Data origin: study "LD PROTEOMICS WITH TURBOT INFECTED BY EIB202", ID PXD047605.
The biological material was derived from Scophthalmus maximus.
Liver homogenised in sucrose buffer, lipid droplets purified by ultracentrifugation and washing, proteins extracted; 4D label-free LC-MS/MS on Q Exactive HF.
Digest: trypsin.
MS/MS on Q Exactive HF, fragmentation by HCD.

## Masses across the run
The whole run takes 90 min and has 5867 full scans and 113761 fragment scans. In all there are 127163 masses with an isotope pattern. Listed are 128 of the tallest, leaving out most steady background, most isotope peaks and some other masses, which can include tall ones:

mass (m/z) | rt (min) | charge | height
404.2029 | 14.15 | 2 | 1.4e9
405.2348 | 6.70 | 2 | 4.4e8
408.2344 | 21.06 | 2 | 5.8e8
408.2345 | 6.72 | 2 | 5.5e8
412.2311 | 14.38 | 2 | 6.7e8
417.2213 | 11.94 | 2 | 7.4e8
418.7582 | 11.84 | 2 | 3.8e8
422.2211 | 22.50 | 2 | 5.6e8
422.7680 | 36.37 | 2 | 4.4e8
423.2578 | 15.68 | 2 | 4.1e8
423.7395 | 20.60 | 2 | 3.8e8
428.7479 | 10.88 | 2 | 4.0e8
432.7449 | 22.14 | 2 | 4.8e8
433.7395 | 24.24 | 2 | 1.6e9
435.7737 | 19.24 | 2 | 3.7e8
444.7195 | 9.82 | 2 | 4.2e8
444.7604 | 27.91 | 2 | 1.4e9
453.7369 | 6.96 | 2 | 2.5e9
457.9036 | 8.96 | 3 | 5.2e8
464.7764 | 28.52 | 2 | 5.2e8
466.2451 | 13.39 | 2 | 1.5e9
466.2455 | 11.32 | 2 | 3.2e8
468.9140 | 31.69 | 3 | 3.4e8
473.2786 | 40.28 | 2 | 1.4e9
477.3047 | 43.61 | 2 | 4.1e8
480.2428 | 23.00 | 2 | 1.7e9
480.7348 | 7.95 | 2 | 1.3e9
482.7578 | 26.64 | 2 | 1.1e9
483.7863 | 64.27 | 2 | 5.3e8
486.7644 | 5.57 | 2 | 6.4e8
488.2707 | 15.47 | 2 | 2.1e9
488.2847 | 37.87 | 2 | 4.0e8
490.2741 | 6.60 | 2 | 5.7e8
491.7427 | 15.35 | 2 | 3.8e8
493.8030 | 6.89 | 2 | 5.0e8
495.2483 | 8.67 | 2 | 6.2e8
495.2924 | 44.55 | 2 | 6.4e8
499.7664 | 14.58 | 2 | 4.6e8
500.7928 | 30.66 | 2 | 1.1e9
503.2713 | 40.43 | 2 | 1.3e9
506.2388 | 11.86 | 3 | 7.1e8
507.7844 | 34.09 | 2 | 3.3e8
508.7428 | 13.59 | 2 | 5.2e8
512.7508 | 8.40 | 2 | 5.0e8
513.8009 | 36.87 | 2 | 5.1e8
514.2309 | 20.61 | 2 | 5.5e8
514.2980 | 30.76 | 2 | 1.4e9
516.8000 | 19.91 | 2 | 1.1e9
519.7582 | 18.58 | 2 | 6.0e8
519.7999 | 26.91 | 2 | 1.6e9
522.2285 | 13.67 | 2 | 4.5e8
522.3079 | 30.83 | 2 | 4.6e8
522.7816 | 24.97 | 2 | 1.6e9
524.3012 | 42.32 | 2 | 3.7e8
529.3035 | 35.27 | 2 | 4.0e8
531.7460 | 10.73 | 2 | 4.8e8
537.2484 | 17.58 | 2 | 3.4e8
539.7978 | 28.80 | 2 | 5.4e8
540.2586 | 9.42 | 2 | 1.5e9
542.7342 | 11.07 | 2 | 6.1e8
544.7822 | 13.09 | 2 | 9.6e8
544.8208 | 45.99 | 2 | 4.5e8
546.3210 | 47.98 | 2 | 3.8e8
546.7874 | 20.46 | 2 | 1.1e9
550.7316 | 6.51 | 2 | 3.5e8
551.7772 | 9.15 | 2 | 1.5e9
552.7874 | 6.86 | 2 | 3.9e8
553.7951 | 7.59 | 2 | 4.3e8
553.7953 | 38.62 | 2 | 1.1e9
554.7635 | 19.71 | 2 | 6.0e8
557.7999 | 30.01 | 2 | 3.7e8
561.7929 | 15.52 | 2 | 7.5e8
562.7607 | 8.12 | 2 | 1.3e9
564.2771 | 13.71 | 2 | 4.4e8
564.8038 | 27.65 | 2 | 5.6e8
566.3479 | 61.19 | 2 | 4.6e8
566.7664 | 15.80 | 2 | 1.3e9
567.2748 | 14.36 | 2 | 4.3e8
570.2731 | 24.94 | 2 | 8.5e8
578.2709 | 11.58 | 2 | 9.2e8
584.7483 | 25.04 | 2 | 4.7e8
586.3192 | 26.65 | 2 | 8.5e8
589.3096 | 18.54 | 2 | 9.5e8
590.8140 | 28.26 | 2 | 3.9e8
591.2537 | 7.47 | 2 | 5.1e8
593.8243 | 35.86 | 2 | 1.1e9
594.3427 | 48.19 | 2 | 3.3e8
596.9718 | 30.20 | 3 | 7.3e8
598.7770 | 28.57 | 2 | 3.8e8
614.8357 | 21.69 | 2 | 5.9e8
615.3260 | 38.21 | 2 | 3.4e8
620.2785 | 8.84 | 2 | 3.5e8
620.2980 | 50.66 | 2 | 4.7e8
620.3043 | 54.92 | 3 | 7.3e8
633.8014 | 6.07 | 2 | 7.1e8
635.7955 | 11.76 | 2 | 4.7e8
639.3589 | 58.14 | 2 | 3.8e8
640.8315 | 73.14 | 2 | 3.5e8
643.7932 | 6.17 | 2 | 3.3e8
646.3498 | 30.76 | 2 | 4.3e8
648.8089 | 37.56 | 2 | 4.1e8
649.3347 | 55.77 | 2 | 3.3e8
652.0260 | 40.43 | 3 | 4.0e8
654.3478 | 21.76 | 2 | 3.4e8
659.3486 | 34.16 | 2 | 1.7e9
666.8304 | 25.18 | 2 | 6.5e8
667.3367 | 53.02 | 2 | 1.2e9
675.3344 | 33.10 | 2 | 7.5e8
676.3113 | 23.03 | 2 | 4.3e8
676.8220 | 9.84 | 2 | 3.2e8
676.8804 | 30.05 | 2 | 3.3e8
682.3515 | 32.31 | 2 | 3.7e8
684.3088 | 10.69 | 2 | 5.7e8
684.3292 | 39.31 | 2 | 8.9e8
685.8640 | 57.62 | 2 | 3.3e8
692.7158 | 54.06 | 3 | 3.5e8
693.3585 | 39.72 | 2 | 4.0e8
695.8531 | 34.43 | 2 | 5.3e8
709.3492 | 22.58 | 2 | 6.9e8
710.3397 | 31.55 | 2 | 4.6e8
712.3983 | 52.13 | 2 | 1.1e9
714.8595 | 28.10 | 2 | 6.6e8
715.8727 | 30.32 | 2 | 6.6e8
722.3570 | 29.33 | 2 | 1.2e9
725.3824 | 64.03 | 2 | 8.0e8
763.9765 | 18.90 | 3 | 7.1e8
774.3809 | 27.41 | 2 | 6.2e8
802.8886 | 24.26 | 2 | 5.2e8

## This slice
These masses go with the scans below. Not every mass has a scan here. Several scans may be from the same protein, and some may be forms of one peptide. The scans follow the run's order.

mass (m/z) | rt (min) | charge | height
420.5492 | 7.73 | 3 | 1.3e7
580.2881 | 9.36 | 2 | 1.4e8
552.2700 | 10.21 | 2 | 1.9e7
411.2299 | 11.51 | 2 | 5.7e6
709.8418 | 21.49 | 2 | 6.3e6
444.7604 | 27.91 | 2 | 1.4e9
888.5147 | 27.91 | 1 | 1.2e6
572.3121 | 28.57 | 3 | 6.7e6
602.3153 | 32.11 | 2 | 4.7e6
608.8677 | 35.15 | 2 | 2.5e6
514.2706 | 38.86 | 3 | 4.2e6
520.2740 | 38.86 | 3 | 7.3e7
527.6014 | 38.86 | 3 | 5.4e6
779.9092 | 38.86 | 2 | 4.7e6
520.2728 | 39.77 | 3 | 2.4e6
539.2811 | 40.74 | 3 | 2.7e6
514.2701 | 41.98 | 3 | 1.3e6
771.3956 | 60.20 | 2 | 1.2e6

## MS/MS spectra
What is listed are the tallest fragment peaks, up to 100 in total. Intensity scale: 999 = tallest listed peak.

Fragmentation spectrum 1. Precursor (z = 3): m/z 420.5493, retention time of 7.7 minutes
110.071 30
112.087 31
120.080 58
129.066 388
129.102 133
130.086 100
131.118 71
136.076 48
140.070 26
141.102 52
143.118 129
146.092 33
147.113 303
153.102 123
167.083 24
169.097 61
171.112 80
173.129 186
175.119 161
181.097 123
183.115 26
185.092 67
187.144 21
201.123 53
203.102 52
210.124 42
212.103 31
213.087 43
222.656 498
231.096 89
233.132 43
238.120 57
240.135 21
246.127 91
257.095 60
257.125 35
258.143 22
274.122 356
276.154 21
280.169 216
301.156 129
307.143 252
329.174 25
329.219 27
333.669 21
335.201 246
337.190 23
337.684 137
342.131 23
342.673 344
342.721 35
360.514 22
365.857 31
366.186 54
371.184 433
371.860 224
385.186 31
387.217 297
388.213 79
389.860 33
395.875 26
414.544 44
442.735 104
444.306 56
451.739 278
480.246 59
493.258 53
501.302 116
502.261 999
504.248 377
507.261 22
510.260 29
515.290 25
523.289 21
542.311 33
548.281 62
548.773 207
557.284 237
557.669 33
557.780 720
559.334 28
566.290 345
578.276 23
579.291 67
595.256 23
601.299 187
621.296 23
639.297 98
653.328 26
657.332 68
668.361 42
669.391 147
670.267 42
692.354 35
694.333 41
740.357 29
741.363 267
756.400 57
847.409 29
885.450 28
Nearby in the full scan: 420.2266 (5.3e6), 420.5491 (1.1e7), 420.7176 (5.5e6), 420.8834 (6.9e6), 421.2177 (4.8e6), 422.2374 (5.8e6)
Ranking:
- GAQTEVN(deam)DLRR (prob. 99%)
Protein: Putative keratin type I cytoskeletal 18-like isoform 2 (SMAX5B_002699, A0A2U9C280)
Labelled peaks:
* 112.087 = immonium R-NH3
* 129.066 = b2
* 175.119 = y1
* 203.102 = int. TE-CO
* 213.087 = int. TE-H2O
* 222.656 = y3²⁺
* 231.096 = int. TE
* 257.125 = b3
* 280.169 = y4²⁺
* 337.684 = y5²⁺
* 387.217 = y6²⁺
* 414.544 = precursor-H2O³⁺
* 442.735 = y7-H2O²⁺
* 444.306 = y3
* 451.739 = y7²⁺
* 493.258 = y8-H2O²⁺
* 502.261 = y8²⁺
* 557.284 = y9-H2O²⁺
* 557.780 = y9-NH3²⁺
* 559.334 = y4
* 566.290 = y9²⁺
* 657.332 = y5-NH3
* 756.400 = y6-NH3
* 885.450 = y7-NH3

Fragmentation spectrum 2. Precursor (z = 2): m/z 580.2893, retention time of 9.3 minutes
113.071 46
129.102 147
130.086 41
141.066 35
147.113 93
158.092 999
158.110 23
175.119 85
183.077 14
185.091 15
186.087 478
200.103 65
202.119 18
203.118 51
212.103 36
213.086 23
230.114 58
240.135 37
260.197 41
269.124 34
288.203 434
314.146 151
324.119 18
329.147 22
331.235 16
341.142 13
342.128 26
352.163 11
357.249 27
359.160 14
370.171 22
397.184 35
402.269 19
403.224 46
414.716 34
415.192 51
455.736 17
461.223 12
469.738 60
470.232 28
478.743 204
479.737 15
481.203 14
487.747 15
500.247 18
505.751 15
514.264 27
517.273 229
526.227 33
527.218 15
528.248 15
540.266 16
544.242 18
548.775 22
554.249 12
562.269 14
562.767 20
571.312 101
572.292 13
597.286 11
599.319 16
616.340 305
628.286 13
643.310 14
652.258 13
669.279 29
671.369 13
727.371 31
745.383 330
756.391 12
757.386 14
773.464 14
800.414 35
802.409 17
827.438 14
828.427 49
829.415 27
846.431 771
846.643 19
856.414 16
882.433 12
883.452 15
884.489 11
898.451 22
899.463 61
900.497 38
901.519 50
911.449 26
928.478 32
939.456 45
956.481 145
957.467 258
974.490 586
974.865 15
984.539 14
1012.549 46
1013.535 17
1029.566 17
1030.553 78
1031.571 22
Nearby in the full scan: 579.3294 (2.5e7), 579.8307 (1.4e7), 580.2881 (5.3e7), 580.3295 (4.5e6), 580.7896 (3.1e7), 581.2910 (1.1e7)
Ranking:
- (cam)-GAQTEVNDLR (prob. 70%)
- something else (prob. 30%)
Protein: Putative keratin type I cytoskeletal 18-like isoform 2 (SMAX5B_002699, A0A2U9C280), if the peptide is right
Labelled peaks:
* 158.092 = a2
* 175.119 = y1
* 186.087 = b2
* 200.103 = int. AQ
* 202.119 = int. QT-CO
* 212.103 = int. QT-H2O
* 230.114 = int. QT
* 288.203 = y2
* 314.146 = b3
* 329.147 = int. VND
* 397.184 = b4-H2O
* 414.716 = y7-H2O²⁺
* 415.192 = b4
* 478.743 = y8-H2O²⁺
* 487.747 = y8²⁺
* 500.247 = y4-NH3
* 514.264 = y9-H2O²⁺
* 517.273 = y4
* 526.227 = b5-H2O
* 544.242 = b5
* 599.319 = y5-NH3
* 616.340 = y5
* 643.310 = b6
* 727.371 = y6-H2O
* 745.383 = y6
* 828.427 = y7-H2O
* 846.431 = y7
* 956.481 = y8-H2O
* 957.467 = y8-NH3
* 974.490 = y8

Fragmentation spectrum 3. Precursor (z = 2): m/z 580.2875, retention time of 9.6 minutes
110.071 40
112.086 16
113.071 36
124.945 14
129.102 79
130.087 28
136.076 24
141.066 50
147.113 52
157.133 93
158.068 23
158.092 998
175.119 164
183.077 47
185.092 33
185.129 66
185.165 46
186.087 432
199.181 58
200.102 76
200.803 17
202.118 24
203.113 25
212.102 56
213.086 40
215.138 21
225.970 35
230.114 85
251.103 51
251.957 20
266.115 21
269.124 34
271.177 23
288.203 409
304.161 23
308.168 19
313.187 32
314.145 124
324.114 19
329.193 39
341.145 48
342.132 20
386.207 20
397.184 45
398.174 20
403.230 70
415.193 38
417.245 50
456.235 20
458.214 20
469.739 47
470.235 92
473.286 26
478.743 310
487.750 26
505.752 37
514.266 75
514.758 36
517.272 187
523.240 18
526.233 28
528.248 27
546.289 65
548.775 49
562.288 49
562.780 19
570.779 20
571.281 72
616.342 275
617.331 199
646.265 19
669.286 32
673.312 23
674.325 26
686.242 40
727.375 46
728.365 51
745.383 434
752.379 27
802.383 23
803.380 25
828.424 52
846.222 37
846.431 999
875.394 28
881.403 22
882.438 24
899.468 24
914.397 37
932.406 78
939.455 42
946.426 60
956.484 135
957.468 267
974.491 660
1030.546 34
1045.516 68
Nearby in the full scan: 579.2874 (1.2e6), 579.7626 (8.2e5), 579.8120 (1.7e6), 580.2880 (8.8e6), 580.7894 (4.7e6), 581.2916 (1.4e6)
Ranking:
- (cam)-GAQTEVNDLR (prob. 70%)
- something else (prob. 30%)
Protein: Putative keratin type I cytoskeletal 18-like isoform 2 (SMAX5B_002699, A0A2U9C280), if the peptide is right
Labelled peaks:
* 112.086 = immonium R-NH3
* 158.092 = a2
* 175.119 = y1
* 186.087 = b2
* 200.102 = int. AQ
* 202.118 = int. QT-CO
* 212.102 = int. QT-H2O
* 230.114 = int. QT
* 271.177 = y2-NH3
* 288.203 = y2
* 314.145 = b3
* 386.207 = y3-NH3
* 397.184 = b4-H2O
* 403.230 = y3
* 415.193 = b4
* 478.743 = y8-H2O²⁺
* 487.750 = y8²⁺
* 514.266 = y9-H2O²⁺
* 514.758 = y9-NH3²⁺
* 517.272 = y4
* 571.281 = precursor-H2O²⁺
* 616.342 = y5
* 727.375 = y6-H2O
* 745.383 = y6
* 828.424 = y7-H2O
* 846.431 = y7
* 956.484 = y8-H2O
* 957.468 = y8-NH3
* 974.491 = y8

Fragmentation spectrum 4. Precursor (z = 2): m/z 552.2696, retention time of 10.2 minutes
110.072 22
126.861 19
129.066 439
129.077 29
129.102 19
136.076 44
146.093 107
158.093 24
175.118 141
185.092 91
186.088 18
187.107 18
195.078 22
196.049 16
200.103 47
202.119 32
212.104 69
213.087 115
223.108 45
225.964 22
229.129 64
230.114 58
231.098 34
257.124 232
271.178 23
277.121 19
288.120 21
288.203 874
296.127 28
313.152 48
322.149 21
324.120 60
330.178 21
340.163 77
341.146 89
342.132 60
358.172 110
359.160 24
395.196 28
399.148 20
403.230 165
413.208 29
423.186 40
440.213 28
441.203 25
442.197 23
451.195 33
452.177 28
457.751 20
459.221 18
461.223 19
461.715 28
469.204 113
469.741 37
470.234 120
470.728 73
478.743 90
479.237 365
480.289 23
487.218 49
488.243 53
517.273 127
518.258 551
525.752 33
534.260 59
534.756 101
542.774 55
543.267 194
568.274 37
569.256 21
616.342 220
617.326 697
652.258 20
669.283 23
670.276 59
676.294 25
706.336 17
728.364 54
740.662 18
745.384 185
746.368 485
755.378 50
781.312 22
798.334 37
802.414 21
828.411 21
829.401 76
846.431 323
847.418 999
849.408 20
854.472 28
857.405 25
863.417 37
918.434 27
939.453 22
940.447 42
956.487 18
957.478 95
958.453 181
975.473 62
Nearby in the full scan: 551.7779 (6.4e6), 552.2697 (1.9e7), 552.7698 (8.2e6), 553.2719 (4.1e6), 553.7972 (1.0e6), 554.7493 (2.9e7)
Relative to scan 1, the neutral mass is about 156.10 Da lighter. The peaks in common include that scan's b2, b3 and y1. Shifted by that mass, divided by the ion's charge: that scan's y3 to 288.203 (y2 here), y4 to 403.230 (y3 here), y9²⁺ to 488.243 (y8²⁺ here).
Ranking:
- GAQTEVN(deam)DLR (prob. 99%)
Protein: Putative keratin type I cytoskeletal 18-like isoform 2 (SMAX5B_002699, A0A2U9C280)
Labelled peaks:
* 129.066 = b2
* 158.093 = y1-NH3
* 175.118 = y1
* 200.103 = int. AQ
* 202.119 = int. QT-CO
* 212.104 = int. QT-H2O
* 213.087 = int. TE-H2O
* 229.129 = a3
* 230.114 = int. QT
* 231.098 = int. TE
* 257.124 = b3
* 271.178 = y2-NH3
* 288.203 = y2
* 330.178 = a4
* 340.163 = b4-H2O
* 341.146 = b4-NH3
* 358.172 = b4
* 403.230 = y3
* 459.221 = a5
* 469.204 = b5-H2O
* 479.237 = y8-H2O²⁺
* 487.218 = b5
* 488.243 = y8²⁺
* 518.258 = y4
* 543.267 = precursor-H2O²⁺
* 568.274 = b6-H2O
* 569.256 = b6-NH3
* 617.326 = y5
* 728.364 = y6-H2O
* 746.368 = y6
* 798.334 = b8-H2O
* 829.401 = y7-H2O
* 847.418 = y7
* 958.453 = y8-NH3
* 975.473 = y8

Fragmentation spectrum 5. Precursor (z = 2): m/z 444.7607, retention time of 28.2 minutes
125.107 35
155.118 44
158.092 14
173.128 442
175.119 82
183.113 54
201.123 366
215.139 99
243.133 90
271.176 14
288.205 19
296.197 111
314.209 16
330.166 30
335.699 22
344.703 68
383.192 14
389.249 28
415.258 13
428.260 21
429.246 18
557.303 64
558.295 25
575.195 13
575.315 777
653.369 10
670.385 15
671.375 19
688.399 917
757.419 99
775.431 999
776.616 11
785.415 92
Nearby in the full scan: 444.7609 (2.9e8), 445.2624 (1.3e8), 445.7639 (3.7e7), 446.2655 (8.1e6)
Ranking:
- LSLEGTLR (prob. 95%)
Protein: Putative keratin type I cytoskeletal 18-like isoform 2 (SMAX5B_002699, A0A2U9C280)
Labelled peaks:
* 158.092 = y1-NH3
* 173.128 = a2
* 175.119 = y1
* 183.113 = b2-H2O
* 201.123 = b2
* 215.139 = int. TL
* 243.133 = int. LE
* 271.176 = y2-NH3
* 288.205 = y2
* 296.197 = b3-H2O
* 314.209 = b3
* 330.166 = int. SLE
* 335.699 = y6-H2O²⁺
* 344.703 = y6²⁺
* 389.249 = y3
* 428.260 = y4-H2O
* 429.246 = y4-NH3
* 557.303 = y5-H2O
* 575.315 = y5
* 670.385 = y6-H2O
* 671.375 = y6-NH3
* 688.399 = y6
* 757.419 = y7-H2O
* 775.431 = y7

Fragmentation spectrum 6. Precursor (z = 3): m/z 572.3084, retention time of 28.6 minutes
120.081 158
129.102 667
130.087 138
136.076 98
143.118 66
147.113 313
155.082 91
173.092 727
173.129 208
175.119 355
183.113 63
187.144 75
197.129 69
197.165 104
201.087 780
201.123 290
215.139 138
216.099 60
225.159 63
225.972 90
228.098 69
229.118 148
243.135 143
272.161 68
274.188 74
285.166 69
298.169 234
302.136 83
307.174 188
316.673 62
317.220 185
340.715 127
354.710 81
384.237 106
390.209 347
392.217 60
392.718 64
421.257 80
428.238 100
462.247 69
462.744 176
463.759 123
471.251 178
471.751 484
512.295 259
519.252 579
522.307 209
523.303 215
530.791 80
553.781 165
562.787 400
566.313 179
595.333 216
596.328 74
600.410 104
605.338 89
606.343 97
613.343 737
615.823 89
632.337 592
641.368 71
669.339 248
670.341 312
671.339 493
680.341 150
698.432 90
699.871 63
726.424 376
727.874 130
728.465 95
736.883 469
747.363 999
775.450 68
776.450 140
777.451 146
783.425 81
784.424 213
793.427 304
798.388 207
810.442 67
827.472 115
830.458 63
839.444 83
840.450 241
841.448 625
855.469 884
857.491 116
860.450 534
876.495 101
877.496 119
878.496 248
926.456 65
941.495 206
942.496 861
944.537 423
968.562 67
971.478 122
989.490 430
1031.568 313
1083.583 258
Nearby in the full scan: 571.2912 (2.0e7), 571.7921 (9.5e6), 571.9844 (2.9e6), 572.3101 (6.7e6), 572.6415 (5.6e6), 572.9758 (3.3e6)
Ranking:
- RQVQTLEIDLESQR (prob. 99%)
Protein: Putative keratin type I cytoskeletal 18-like isoform 2 (SMAX5B_002699, A0A2U9C280)
Labelled peaks:
* 175.119 = y1
* 285.166 = b2
* 298.169 = b5-H2O²⁺
* 307.174 = b5²⁺
* 316.673 = y5²⁺
* 354.710 = b6-H2O²⁺
* 384.237 = b3
* 390.209 = y3
* 428.238 = b7²⁺
* 512.295 = b4
* 519.252 = y4
* 595.333 = b5-H2O
* 613.343 = b5
* 632.337 = y5
* 698.432 = a6
* 726.424 = b6
* 747.363 = y6
* 827.472 = a7
* 855.469 = b7
* 860.450 = y7
* 968.562 = b8
* 971.478 = y8-H2O
* 989.490 = y8
* 1083.583 = b9
Likely co-fragmented peptide: AETGLM(ox)TFVR (2+), giving b2 201.087, y2 274.188, b3 302.136, y3 421.257, y4 522.307, y5 669.339, y7 839.444

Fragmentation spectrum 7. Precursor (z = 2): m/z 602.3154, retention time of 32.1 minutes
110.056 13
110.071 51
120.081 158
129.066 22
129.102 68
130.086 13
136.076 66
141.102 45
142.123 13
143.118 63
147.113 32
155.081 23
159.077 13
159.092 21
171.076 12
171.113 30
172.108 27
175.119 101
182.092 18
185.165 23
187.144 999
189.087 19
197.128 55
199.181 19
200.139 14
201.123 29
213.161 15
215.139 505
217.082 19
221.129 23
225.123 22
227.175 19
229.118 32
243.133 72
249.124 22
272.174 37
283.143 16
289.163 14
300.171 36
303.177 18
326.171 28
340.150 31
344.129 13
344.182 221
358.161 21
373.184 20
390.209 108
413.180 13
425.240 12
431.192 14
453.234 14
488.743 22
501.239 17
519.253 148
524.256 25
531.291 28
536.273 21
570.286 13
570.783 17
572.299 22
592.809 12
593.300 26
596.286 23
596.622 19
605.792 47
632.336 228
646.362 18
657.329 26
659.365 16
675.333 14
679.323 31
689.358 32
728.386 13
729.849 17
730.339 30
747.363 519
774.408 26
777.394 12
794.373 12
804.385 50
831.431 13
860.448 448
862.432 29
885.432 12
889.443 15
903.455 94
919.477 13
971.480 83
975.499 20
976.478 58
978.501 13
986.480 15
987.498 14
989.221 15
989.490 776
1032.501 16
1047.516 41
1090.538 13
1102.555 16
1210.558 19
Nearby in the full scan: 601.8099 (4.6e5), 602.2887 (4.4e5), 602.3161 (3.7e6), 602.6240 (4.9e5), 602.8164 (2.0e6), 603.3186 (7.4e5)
Against scan 6, this peptide measures about 511.29 Da lighter. Recurring here: scan 6's y1, y3, y4, y5, y6, y7 and y8. Shifted by that mass: scan 6's b6 to 215.139 (b2 here), b7 to 344.182 (b3 here).
Ranking:
- TLEIDLESQR (prob. 99%)
Protein: Putative keratin type I cytoskeletal 18-like isoform 2 (SMAX5B_002699, A0A2U9C280)
Labelled peaks:
* 175.119 = y1
* 187.144 = a2
* 189.087 = int. ES-CO
* 197.128 = b2-H2O
* 201.123 = int. ID-CO
* 215.139 = b2
* 217.082 = int. ES
* 225.123 = int. LE-H2O
* 229.118 = int. ID
* 243.133 = int. LE
* 303.177 = y2
* 326.171 = b3-H2O
* 340.150 = int. EID-H2O
* 344.182 = b3
* 358.161 = int. EID
* 373.184 = y3-NH3
* 390.209 = y3
* 501.239 = y4-H2O
* 519.253 = y4
* 632.336 = y5
* 730.339 = y6-NH3
* 747.363 = y6
* 860.448 = y7
* 971.480 = y8-H2O
* 989.490 = y8

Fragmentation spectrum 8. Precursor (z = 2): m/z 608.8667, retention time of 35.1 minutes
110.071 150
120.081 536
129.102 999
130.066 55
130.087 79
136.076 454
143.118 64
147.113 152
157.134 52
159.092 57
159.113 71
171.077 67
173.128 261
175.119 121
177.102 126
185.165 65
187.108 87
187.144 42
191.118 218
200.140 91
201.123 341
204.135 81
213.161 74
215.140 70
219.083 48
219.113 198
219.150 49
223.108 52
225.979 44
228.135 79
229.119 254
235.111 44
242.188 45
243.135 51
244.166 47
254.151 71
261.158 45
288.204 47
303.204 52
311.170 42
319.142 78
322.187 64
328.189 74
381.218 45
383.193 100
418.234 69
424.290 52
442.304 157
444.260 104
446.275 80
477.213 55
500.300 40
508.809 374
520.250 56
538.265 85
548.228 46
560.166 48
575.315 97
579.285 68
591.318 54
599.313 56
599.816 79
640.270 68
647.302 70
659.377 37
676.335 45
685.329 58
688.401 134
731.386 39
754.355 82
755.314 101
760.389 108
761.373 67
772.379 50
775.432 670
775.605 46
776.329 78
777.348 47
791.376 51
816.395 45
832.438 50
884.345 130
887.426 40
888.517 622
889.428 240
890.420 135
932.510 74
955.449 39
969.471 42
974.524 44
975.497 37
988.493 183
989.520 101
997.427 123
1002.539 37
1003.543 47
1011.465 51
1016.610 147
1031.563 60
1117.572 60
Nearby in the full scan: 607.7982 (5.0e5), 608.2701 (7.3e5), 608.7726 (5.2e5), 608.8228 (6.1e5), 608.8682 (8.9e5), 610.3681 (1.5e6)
Compared with scan 5, the neutral mass is about 328.21 Da heavier. The peaks in common include that scan's y1, y2, y5, y6 and y7. Shifted by that mass, divided by the ion's charge: that scan's y6²⁺ to 508.809 (y9²⁺ here).
Ranking:
- SLKLSLEGTLR (prob. 99%)
Protein: Putative keratin type I cytoskeletal 18-like isoform 2 (SMAX5B_002699, A0A2U9C280)
Labelled peaks:
* 173.128 = a2
* 175.119 = y1
* 201.123 = b2
* 288.204 = y2
* 424.290 = b4-H2O
* 442.304 = b4
* 446.275 = y4
* 500.300 = y9-NH3²⁺
* 508.809 = y9²⁺
* 575.315 = y5
* 688.401 = y6
* 775.432 = y7
* 888.517 = y8
* 1016.610 = y9

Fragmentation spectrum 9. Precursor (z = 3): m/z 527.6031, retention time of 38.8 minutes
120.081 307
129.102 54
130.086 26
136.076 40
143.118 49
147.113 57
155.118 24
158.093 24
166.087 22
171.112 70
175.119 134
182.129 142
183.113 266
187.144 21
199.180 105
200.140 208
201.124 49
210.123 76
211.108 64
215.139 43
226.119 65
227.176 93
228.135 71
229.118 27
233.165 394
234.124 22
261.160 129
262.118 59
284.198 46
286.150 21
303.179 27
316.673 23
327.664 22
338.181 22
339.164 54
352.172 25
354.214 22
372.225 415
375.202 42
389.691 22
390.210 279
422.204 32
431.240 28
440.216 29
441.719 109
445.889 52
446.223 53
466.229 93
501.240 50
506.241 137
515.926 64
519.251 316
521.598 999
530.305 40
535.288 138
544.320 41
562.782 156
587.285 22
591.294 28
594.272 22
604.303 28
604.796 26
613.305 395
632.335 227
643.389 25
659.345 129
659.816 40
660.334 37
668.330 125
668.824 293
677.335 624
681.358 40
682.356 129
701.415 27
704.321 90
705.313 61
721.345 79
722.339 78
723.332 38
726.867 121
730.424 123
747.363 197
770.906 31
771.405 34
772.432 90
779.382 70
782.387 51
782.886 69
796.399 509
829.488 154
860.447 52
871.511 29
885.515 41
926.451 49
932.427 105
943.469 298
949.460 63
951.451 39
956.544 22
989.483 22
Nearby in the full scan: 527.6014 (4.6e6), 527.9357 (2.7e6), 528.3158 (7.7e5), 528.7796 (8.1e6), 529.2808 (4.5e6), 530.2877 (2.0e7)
Compared with scan 6, this peptide measures about 134.12 Da lighter. The peaks in common include scan 6's y1, y3, y4, y5, y5²⁺, y6 and y7. Moved by the same mass: scan 6's b7 to 721.345 (b6 here), b9 to 949.460 (b8 here).
Ranking:
- QVQTLEIDLESQR and a sodium ion in place of a proton (+21.982 Da), position not fixed by the fragments (prob. 90%)
Protein: Putative keratin type I cytoskeletal 18-like isoform 2 (SMAX5B_002699, A0A2U9C280)
Labelled peaks:
* 158.093 = y1-NH3
* 175.119 = y1
* 187.144 = int. TL-CO
* 200.140 = a2
* 201.124 = int. ID-CO
* 210.123 = b2-H2O
* 211.108 = b2-NH3
* 215.139 = int. TL
* 228.135 = b2
* 229.118 = int. ID
* 286.150 = y2-NH3
* 303.179 = y2
* 316.673 = y5²⁺
* 338.181 = b3-H2O
* 339.164 = b3-NH3
* 390.210 = y3
* 440.216 = b4-NH3
* 501.240 = y4-H2O
* 506.241 = y8²⁺
* 519.251 = y4
* 521.598 = precursor-H2O³⁺
* 562.782 = y9²⁺
* 604.303 = y10-H2O²⁺
* 604.796 = y10-NH3²⁺
* 613.305 = y10²⁺
* 632.335 = y5
* 668.330 = y11-H2O²⁺
* 668.824 = y11-NH3²⁺
* 677.335 = y11²⁺
* 704.321 = b6-NH3
* 721.345 = b6
* 726.867 = y12²⁺
* 747.363 = y6
* 860.447 = y7
* 932.427 = b8-NH3
* 949.460 = b8

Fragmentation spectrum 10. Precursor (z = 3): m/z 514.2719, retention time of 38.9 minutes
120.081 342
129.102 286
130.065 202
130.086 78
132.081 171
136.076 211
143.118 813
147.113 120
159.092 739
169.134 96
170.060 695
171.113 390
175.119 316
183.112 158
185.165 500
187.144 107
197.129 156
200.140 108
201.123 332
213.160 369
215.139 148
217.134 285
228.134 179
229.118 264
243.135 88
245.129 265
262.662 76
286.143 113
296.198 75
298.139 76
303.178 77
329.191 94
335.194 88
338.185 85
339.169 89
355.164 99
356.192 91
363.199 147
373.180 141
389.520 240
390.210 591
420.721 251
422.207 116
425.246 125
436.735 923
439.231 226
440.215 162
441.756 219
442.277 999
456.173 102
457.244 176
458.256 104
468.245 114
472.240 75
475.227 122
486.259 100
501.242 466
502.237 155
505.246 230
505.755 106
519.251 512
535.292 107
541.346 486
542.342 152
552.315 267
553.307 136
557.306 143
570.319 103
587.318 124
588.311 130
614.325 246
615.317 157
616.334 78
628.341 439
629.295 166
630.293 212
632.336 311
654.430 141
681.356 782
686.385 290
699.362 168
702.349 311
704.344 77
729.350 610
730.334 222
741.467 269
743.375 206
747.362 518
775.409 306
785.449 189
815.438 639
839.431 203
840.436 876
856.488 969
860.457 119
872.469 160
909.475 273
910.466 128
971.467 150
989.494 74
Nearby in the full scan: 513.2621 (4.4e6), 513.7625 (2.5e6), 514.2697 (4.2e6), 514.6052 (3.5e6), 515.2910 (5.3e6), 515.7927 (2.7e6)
Ranking: unknown

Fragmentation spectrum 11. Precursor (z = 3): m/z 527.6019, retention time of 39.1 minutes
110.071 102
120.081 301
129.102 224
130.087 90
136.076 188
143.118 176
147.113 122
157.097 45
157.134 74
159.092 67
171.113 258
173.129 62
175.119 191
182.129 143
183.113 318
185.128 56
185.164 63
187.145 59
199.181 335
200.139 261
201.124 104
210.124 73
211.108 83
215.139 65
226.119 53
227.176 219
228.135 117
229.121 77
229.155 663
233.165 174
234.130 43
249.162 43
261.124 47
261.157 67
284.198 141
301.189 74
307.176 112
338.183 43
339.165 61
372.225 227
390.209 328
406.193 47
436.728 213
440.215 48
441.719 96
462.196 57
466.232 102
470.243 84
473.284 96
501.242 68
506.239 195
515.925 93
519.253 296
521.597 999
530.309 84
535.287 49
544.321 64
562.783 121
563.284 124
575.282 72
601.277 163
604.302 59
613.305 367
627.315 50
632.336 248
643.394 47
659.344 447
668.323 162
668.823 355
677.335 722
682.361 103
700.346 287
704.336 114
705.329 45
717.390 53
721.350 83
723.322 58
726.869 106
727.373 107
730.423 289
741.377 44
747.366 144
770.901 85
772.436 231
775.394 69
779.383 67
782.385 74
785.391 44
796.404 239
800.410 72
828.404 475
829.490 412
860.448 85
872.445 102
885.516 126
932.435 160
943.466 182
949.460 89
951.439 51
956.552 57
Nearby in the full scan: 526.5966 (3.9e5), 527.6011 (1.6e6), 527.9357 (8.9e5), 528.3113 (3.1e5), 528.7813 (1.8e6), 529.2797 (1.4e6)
The same precursor as scan 9 and at about the same time. Recurring here: scan 9's y5, y6, y7, y8²⁺, y9²⁺, y10²⁺, y11²⁺ and y12²⁺.
Ranking:
- QVQTLEIDLESQR plus a sodium ion in place of a proton (+21.982 Da), site not determined (prob. 90%)
Protein: Putative keratin type I cytoskeletal 18-like isoform 2 (SMAX5B_002699, A0A2U9C280)
Labelled peaks:
* 175.119 = y1
* 200.139 = a2
* 210.124 = b2-H2O
* 211.108 = b2-NH3
* 228.135 = b2
* 338.183 = b3-H2O
* 339.165 = b3-NH3
* 390.209 = y3
* 440.215 = b4-NH3
* 501.242 = y4-H2O
* 506.239 = y8²⁺
* 519.253 = y4
* 521.597 = precursor-H2O³⁺
* 562.783 = y9²⁺
* 563.284 = y9²⁺ 13C
* 604.302 = y10-H2O²⁺
* 613.305 = y10²⁺
* 632.336 = y5
* 668.323 = y11-H2O²⁺
* 668.823 = y11-NH3²⁺
* 677.335 = y11²⁺
* 721.350 = b6
* 726.869 = y12²⁺
* 727.373 = y12²⁺ 13C
* 747.366 = y6
* 860.448 = y7
* 932.435 = b8-NH3
* 949.460 = b8

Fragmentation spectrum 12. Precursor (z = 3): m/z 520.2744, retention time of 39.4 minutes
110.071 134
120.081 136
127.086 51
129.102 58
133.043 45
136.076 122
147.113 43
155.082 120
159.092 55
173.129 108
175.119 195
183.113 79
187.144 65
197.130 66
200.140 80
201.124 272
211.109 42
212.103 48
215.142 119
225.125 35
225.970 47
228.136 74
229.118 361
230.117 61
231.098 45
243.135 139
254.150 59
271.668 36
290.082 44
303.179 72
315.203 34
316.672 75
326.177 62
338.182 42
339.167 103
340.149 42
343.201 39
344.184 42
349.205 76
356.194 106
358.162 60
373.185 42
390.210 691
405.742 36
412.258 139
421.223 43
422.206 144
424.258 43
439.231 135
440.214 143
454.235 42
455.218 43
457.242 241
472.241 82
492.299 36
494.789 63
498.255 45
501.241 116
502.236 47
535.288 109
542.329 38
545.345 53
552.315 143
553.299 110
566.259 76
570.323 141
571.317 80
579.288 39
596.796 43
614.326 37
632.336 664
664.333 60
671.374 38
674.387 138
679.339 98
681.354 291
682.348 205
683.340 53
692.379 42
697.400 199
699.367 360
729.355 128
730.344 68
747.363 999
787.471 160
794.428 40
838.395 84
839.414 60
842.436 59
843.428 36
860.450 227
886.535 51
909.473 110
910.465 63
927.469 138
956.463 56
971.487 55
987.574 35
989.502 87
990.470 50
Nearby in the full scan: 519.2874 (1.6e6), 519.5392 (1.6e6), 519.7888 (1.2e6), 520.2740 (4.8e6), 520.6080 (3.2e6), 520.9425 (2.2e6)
Against scan 11, this peptide measures about 21.98 Da lighter. Shared peaks include that scan's b2, y1, y3, y5, y6 and y7. Shifted by that mass: that scan's b6 to 699.367, b8 to 927.469.
Ranking:
- QVQTLEIDLESQR (prob. 99%)
Protein: Putative keratin type I cytoskeletal 18-like isoform 2 (SMAX5B_002699, A0A2U9C280)
Labelled peaks:
* 175.119 = y1
* 200.140 = a2
* 201.124 = int. ID-CO
* 211.109 = b2-NH3
* 228.136 = b2
* 229.118 = int. ID
* 303.179 = y2
* 316.672 = y5²⁺
* 338.182 = b3-H2O
* 339.167 = b3-NH3
* 340.149 = int. EID-H2O
* 344.184 = int. TLE
* 356.194 = b3
* 358.162 = int. EID
* 373.185 = y3-NH3
* 390.210 = y3
* 439.231 = b4-H2O
* 440.214 = b4-NH3
* 457.242 = b4
* 472.241 = int. QTLE
* 501.241 = y4-H2O
* 542.329 = a5
* 552.315 = b5-H2O
* 553.299 = b5-NH3
* 570.323 = b5
* 614.326 = y5-H2O
* 632.336 = y5
* 671.374 = a6
* 681.354 = b6-H2O
* 682.348 = b6-NH3
* 699.367 = b6
* 729.355 = y6-H2O
* 730.344 = y6-NH3
* 747.363 = y6
* 842.436 = y7-H2O
* 843.428 = y7-NH3
* 860.450 = y7
* 909.473 = b8-H2O
* 910.465 = b8-NH3
* 927.469 = b8
* 971.487 = y8-H2O
* 989.502 = y8
Likely co-fragmented peptide: LEGHELPPTLPEHLVPPAK (4+), giving y1 147.113, b2 243.135, y3 315.203, y4 412.258, b5 566.259, b6 679.339

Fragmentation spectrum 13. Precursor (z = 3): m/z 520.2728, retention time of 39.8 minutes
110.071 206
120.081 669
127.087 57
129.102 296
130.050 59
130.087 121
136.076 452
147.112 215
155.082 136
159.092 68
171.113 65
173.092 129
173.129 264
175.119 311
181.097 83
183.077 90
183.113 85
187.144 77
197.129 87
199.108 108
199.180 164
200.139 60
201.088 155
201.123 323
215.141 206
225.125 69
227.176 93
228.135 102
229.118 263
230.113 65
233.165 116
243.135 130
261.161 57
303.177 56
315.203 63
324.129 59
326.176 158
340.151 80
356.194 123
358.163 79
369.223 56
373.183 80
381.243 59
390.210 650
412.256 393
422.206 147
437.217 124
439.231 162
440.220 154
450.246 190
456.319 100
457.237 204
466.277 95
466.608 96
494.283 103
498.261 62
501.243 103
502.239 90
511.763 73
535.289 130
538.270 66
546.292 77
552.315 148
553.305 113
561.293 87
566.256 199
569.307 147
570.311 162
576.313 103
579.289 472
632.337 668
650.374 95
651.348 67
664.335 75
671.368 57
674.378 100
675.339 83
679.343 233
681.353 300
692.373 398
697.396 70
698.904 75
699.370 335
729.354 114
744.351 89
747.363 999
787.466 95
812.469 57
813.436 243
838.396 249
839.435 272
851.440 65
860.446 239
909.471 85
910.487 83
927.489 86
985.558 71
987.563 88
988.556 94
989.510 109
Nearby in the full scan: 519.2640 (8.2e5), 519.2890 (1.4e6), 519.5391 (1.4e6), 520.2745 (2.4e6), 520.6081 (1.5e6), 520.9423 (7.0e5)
The same precursor as scan 12 and at about the same time. Shared peaks include that scan's b6, b8, y1, y2, y3, y5, y6 and y7.
Ranking:
- QVQTLEIDLESQR (prob. 99%)
Protein: Putative keratin type I cytoskeletal 18-like isoform 2 (SMAX5B_002699, A0A2U9C280)
Labelled peaks:
* 175.119 = y1
* 200.139 = a2
* 228.135 = b2
* 303.177 = y2
* 340.151 = int. EID-H2O
* 356.194 = b3
* 358.163 = int. EID
* 373.183 = y3-NH3
* 390.210 = y3
* 439.231 = b4-H2O
* 440.220 = b4-NH3
* 457.237 = b4
* 501.243 = y4-H2O
* 552.315 = b5-H2O
* 553.305 = b5-NH3
* 632.337 = y5
* 671.368 = a6
* 681.353 = b6-H2O
* 699.370 = b6
* 729.354 = y6-H2O
* 747.363 = y6
* 860.446 = y7
* 909.471 = b8-H2O
* 927.489 = b8
Likely co-fragmented peptide: LEGHELPPTLPEHLVPPAK (4+), giving y1 147.112, b2 243.135, y3 315.203, y4 412.256, b4 437.217, b5 566.256, b6 679.343, y9 987.563

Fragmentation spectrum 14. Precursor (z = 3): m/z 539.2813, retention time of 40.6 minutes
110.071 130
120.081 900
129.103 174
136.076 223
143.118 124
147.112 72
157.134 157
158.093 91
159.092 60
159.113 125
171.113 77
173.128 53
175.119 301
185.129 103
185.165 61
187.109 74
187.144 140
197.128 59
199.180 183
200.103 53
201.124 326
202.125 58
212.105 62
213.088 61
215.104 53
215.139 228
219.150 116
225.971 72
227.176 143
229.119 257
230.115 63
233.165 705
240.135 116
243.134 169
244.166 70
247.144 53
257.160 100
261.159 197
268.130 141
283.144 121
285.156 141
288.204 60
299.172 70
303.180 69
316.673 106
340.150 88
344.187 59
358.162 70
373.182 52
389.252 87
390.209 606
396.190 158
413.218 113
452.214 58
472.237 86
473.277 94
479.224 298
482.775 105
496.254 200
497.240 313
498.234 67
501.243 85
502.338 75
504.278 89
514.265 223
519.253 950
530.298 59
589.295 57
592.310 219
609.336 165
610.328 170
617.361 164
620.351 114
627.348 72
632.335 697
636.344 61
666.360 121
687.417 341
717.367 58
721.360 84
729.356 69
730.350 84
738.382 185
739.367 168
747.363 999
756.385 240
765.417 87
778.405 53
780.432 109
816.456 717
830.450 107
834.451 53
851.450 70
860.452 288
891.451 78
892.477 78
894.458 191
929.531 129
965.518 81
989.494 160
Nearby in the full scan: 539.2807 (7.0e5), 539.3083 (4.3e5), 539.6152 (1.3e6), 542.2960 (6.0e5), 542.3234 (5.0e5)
Compared with scan 12, this peptide measures about 57.02 Da heavier. Shared peaks include that scan's y1, y2, y3, y5, y5²⁺, y6, y7 and y8. Moved by the same mass: that scan's b2 to 285.156, b3 to 413.218, b4 to 514.265, b5 to 627.348, b6 to 756.385.
Ranking:
- (cam)-QVQTLEIDLESQR (prob. 60%)
- something else (prob. 40%)
Protein: Putative keratin type I cytoskeletal 18-like isoform 2 (SMAX5B_002699, A0A2U9C280), if the peptide is right
Labelled peaks:
* 158.093 = a1
* 175.119 = y1
* 187.144 = int. TL-CO
* 197.128 = int. TL-H2O
* 201.124 = int. ID-CO
* 202.125 = int. ID-CO 13C
* 212.105 = int. QT-H2O
* 215.139 = int. TL
* 229.119 = int. ID
* 230.115 = int. QT
* 243.134 = int. LE
* 257.160 = a2
* 268.130 = b2-NH3
* 285.156 = b2
* 303.180 = y2
* 316.673 = y5²⁺
* 340.150 = int. EID-H2O
* 358.162 = int. EID
* 373.182 = y3-NH3
* 390.209 = y3
* 396.190 = b3-NH3
* 413.218 = b3
* 496.254 = b4-H2O
* 497.240 = b4-NH3
* 501.243 = y4-H2O
* 514.265 = b4
* 519.253 = y4
* 609.336 = b5-H2O
* 610.328 = b5-NH3
* 627.348 = b5
* 632.335 = y5
* 729.356 = y6-H2O
* 730.350 = y6-NH3
* 738.382 = b6-H2O
* 739.367 = b6-NH3
* 747.363 = y6
* 756.385 = b6
* 851.450 = b7-H2O
* 860.452 = y7
* 989.494 = y8

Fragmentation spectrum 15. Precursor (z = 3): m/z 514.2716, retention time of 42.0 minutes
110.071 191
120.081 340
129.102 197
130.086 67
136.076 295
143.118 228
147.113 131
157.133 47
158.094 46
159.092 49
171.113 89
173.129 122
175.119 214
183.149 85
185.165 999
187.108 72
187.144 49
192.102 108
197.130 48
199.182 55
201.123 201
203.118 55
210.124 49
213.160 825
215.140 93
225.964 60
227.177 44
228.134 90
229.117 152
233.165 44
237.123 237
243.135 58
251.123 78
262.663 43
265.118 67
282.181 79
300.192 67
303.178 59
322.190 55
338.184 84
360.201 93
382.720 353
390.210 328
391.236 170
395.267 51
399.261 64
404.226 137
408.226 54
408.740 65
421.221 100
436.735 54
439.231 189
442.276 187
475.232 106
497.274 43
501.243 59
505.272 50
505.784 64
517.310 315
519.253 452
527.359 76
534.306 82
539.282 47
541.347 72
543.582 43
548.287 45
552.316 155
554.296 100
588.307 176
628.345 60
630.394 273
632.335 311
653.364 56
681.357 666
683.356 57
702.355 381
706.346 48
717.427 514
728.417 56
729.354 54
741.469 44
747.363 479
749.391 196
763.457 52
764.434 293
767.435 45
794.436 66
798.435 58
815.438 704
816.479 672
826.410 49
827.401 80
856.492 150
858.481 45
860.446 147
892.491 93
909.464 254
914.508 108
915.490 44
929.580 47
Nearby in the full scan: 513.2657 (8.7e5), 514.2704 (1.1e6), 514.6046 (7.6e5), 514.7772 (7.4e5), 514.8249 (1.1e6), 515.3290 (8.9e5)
Against scan 13, this peptide measures about 18.00 Da lighter. The peaks in common include that scan's b2, y1, y2, y3, y5, y6 and y7. Shifted by that mass: that scan's b4 to 439.231, b6 to 681.357.
Ranking:
- QVQT(-h2o)LEIDLESQR (prob. 85%)
- something else (prob. 15%)
Protein: Putative keratin type I cytoskeletal 18-like isoform 2 (SMAX5B_002699, A0A2U9C280)
Labelled peaks:
* 158.094 = y1-NH3
* 175.119 = y1
* 210.124 = b2-H2O
* 228.134 = b2
* 251.123 = y4-H2O²⁺
* 303.178 = y2
* 338.184 = b3-H2O
* 390.210 = y3
* 421.221 = b4-H2O
* 439.231 = b4
* 501.243 = y4-H2O
* 519.253 = y4
* 534.306 = b5-H2O
* 552.316 = b5
* 632.335 = y5
* 653.364 = a6
* 681.357 = b6
* 729.354 = y6-H2O
* 747.363 = y6
* 794.436 = b7
* 860.446 = y7
* 909.464 = b8

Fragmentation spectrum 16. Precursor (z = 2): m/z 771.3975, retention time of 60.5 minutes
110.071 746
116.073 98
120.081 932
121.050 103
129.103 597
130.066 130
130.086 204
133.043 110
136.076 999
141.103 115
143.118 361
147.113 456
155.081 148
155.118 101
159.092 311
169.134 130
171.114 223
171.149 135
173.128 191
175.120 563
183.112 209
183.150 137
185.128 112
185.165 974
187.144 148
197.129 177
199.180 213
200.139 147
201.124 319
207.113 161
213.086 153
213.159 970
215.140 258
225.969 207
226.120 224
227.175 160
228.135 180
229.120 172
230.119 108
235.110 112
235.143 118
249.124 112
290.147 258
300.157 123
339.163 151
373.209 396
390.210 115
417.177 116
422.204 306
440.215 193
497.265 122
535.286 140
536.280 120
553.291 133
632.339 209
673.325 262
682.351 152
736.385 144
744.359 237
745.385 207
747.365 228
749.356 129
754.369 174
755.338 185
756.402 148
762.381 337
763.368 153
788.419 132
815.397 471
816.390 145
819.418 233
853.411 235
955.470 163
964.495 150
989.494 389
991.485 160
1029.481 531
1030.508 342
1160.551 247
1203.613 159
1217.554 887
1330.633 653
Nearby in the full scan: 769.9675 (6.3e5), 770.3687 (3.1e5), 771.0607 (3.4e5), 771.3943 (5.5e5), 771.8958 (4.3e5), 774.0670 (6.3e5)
Against scan 13, the neutral mass is about 17.02 Da lighter. The peaks in common include scan 13's y1, y3, y5 and y6. Shifted by that mass: scan 13's b4 to 440.215, b6 to 682.351.
Ranking:
- (pyro)-QVQTLEIDLESQR (prob. 99%)
Protein: Putative keratin type I cytoskeletal 18-like isoform 2 (SMAX5B_002699, A0A2U9C280)
Labelled peaks:
* 175.120 = y1
* 183.112 = a2
* 339.163 = b3
* 390.210 = y3
* 422.204 = b4-H2O
* 440.215 = b4
* 535.286 = b5-H2O
* 536.280 = b5-NH3
* 553.291 = b5
* 632.339 = y5
* 682.351 = b6
* 747.365 = y6
* 762.381 = precursor-H2O²⁺
* 989.494 = y8
* 1203.613 = y10

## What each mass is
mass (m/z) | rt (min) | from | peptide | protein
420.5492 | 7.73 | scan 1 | GAQTEVN(deam)DLRR | Putative keratin type I cytoskeletal 18-like isoform 2 (A0A2U9C280)
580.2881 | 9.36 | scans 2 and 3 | (cam)-GAQTEVNDLR (uncertain) | Putative keratin type I cytoskeletal 18-like isoform 2 (A0A2U9C280), if the peptide is right
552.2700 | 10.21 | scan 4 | GAQTEVN(deam)DLR | Putative keratin type I cytoskeletal 18-like isoform 2 (A0A2U9C280)
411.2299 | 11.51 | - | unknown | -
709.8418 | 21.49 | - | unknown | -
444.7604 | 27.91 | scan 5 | LSLEGTLR | Putative keratin type I cytoskeletal 18-like isoform 2 (A0A2U9C280)
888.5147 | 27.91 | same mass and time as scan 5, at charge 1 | LSLEGTLR | Putative keratin type I cytoskeletal 18-like isoform 2 (A0A2U9C280)
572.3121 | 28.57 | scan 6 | RQVQTLEIDLESQR | Putative keratin type I cytoskeletal 18-like isoform 2 (A0A2U9C280)
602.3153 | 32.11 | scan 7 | TLEIDLESQR | Putative keratin type I cytoskeletal 18-like isoform 2 (A0A2U9C280)
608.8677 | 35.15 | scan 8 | SLKLSLEGTLR | Putative keratin type I cytoskeletal 18-like isoform 2 (A0A2U9C280)
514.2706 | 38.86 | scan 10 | unknown | -
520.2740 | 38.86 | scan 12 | QVQTLEIDLESQR | Putative keratin type I cytoskeletal 18-like isoform 2 (A0A2U9C280)
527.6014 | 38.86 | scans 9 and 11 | QVQTLEIDLESQR plus a sodium ion in place of a proton (+21.982 Da), site not determined | Putative keratin type I cytoskeletal 18-like isoform 2 (A0A2U9C280)
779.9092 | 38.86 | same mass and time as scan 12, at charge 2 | QVQTLEIDLESQR | Putative keratin type I cytoskeletal 18-like isoform 2 (A0A2U9C280)
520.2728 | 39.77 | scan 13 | QVQTLEIDLESQR | Putative keratin type I cytoskeletal 18-like isoform 2 (A0A2U9C280)
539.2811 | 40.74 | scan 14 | (cam)-QVQTLEIDLESQR (uncertain) | Putative keratin type I cytoskeletal 18-like isoform 2 (A0A2U9C280), if the peptide is right
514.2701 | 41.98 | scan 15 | QVQT(-h2o)LEIDLESQR | Putative keratin type I cytoskeletal 18-like isoform 2 (A0A2U9C280)
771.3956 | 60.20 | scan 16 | (pyro)-QVQTLEIDLESQR | Putative keratin type I cytoskeletal 18-like isoform 2 (A0A2U9C280)

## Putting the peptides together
- Scans 1, 4, 5, 6, 7, 8, 9, 11, 12, 13, 15 and 16: 7 peptides of Putative keratin type I cytoskeletal 18-like isoform 2 (SMAX5B_002699, A0A2U9C280). These scans cover residues 299-333 of its 435 residues. Scans 2, 3 and 14 may belong here too.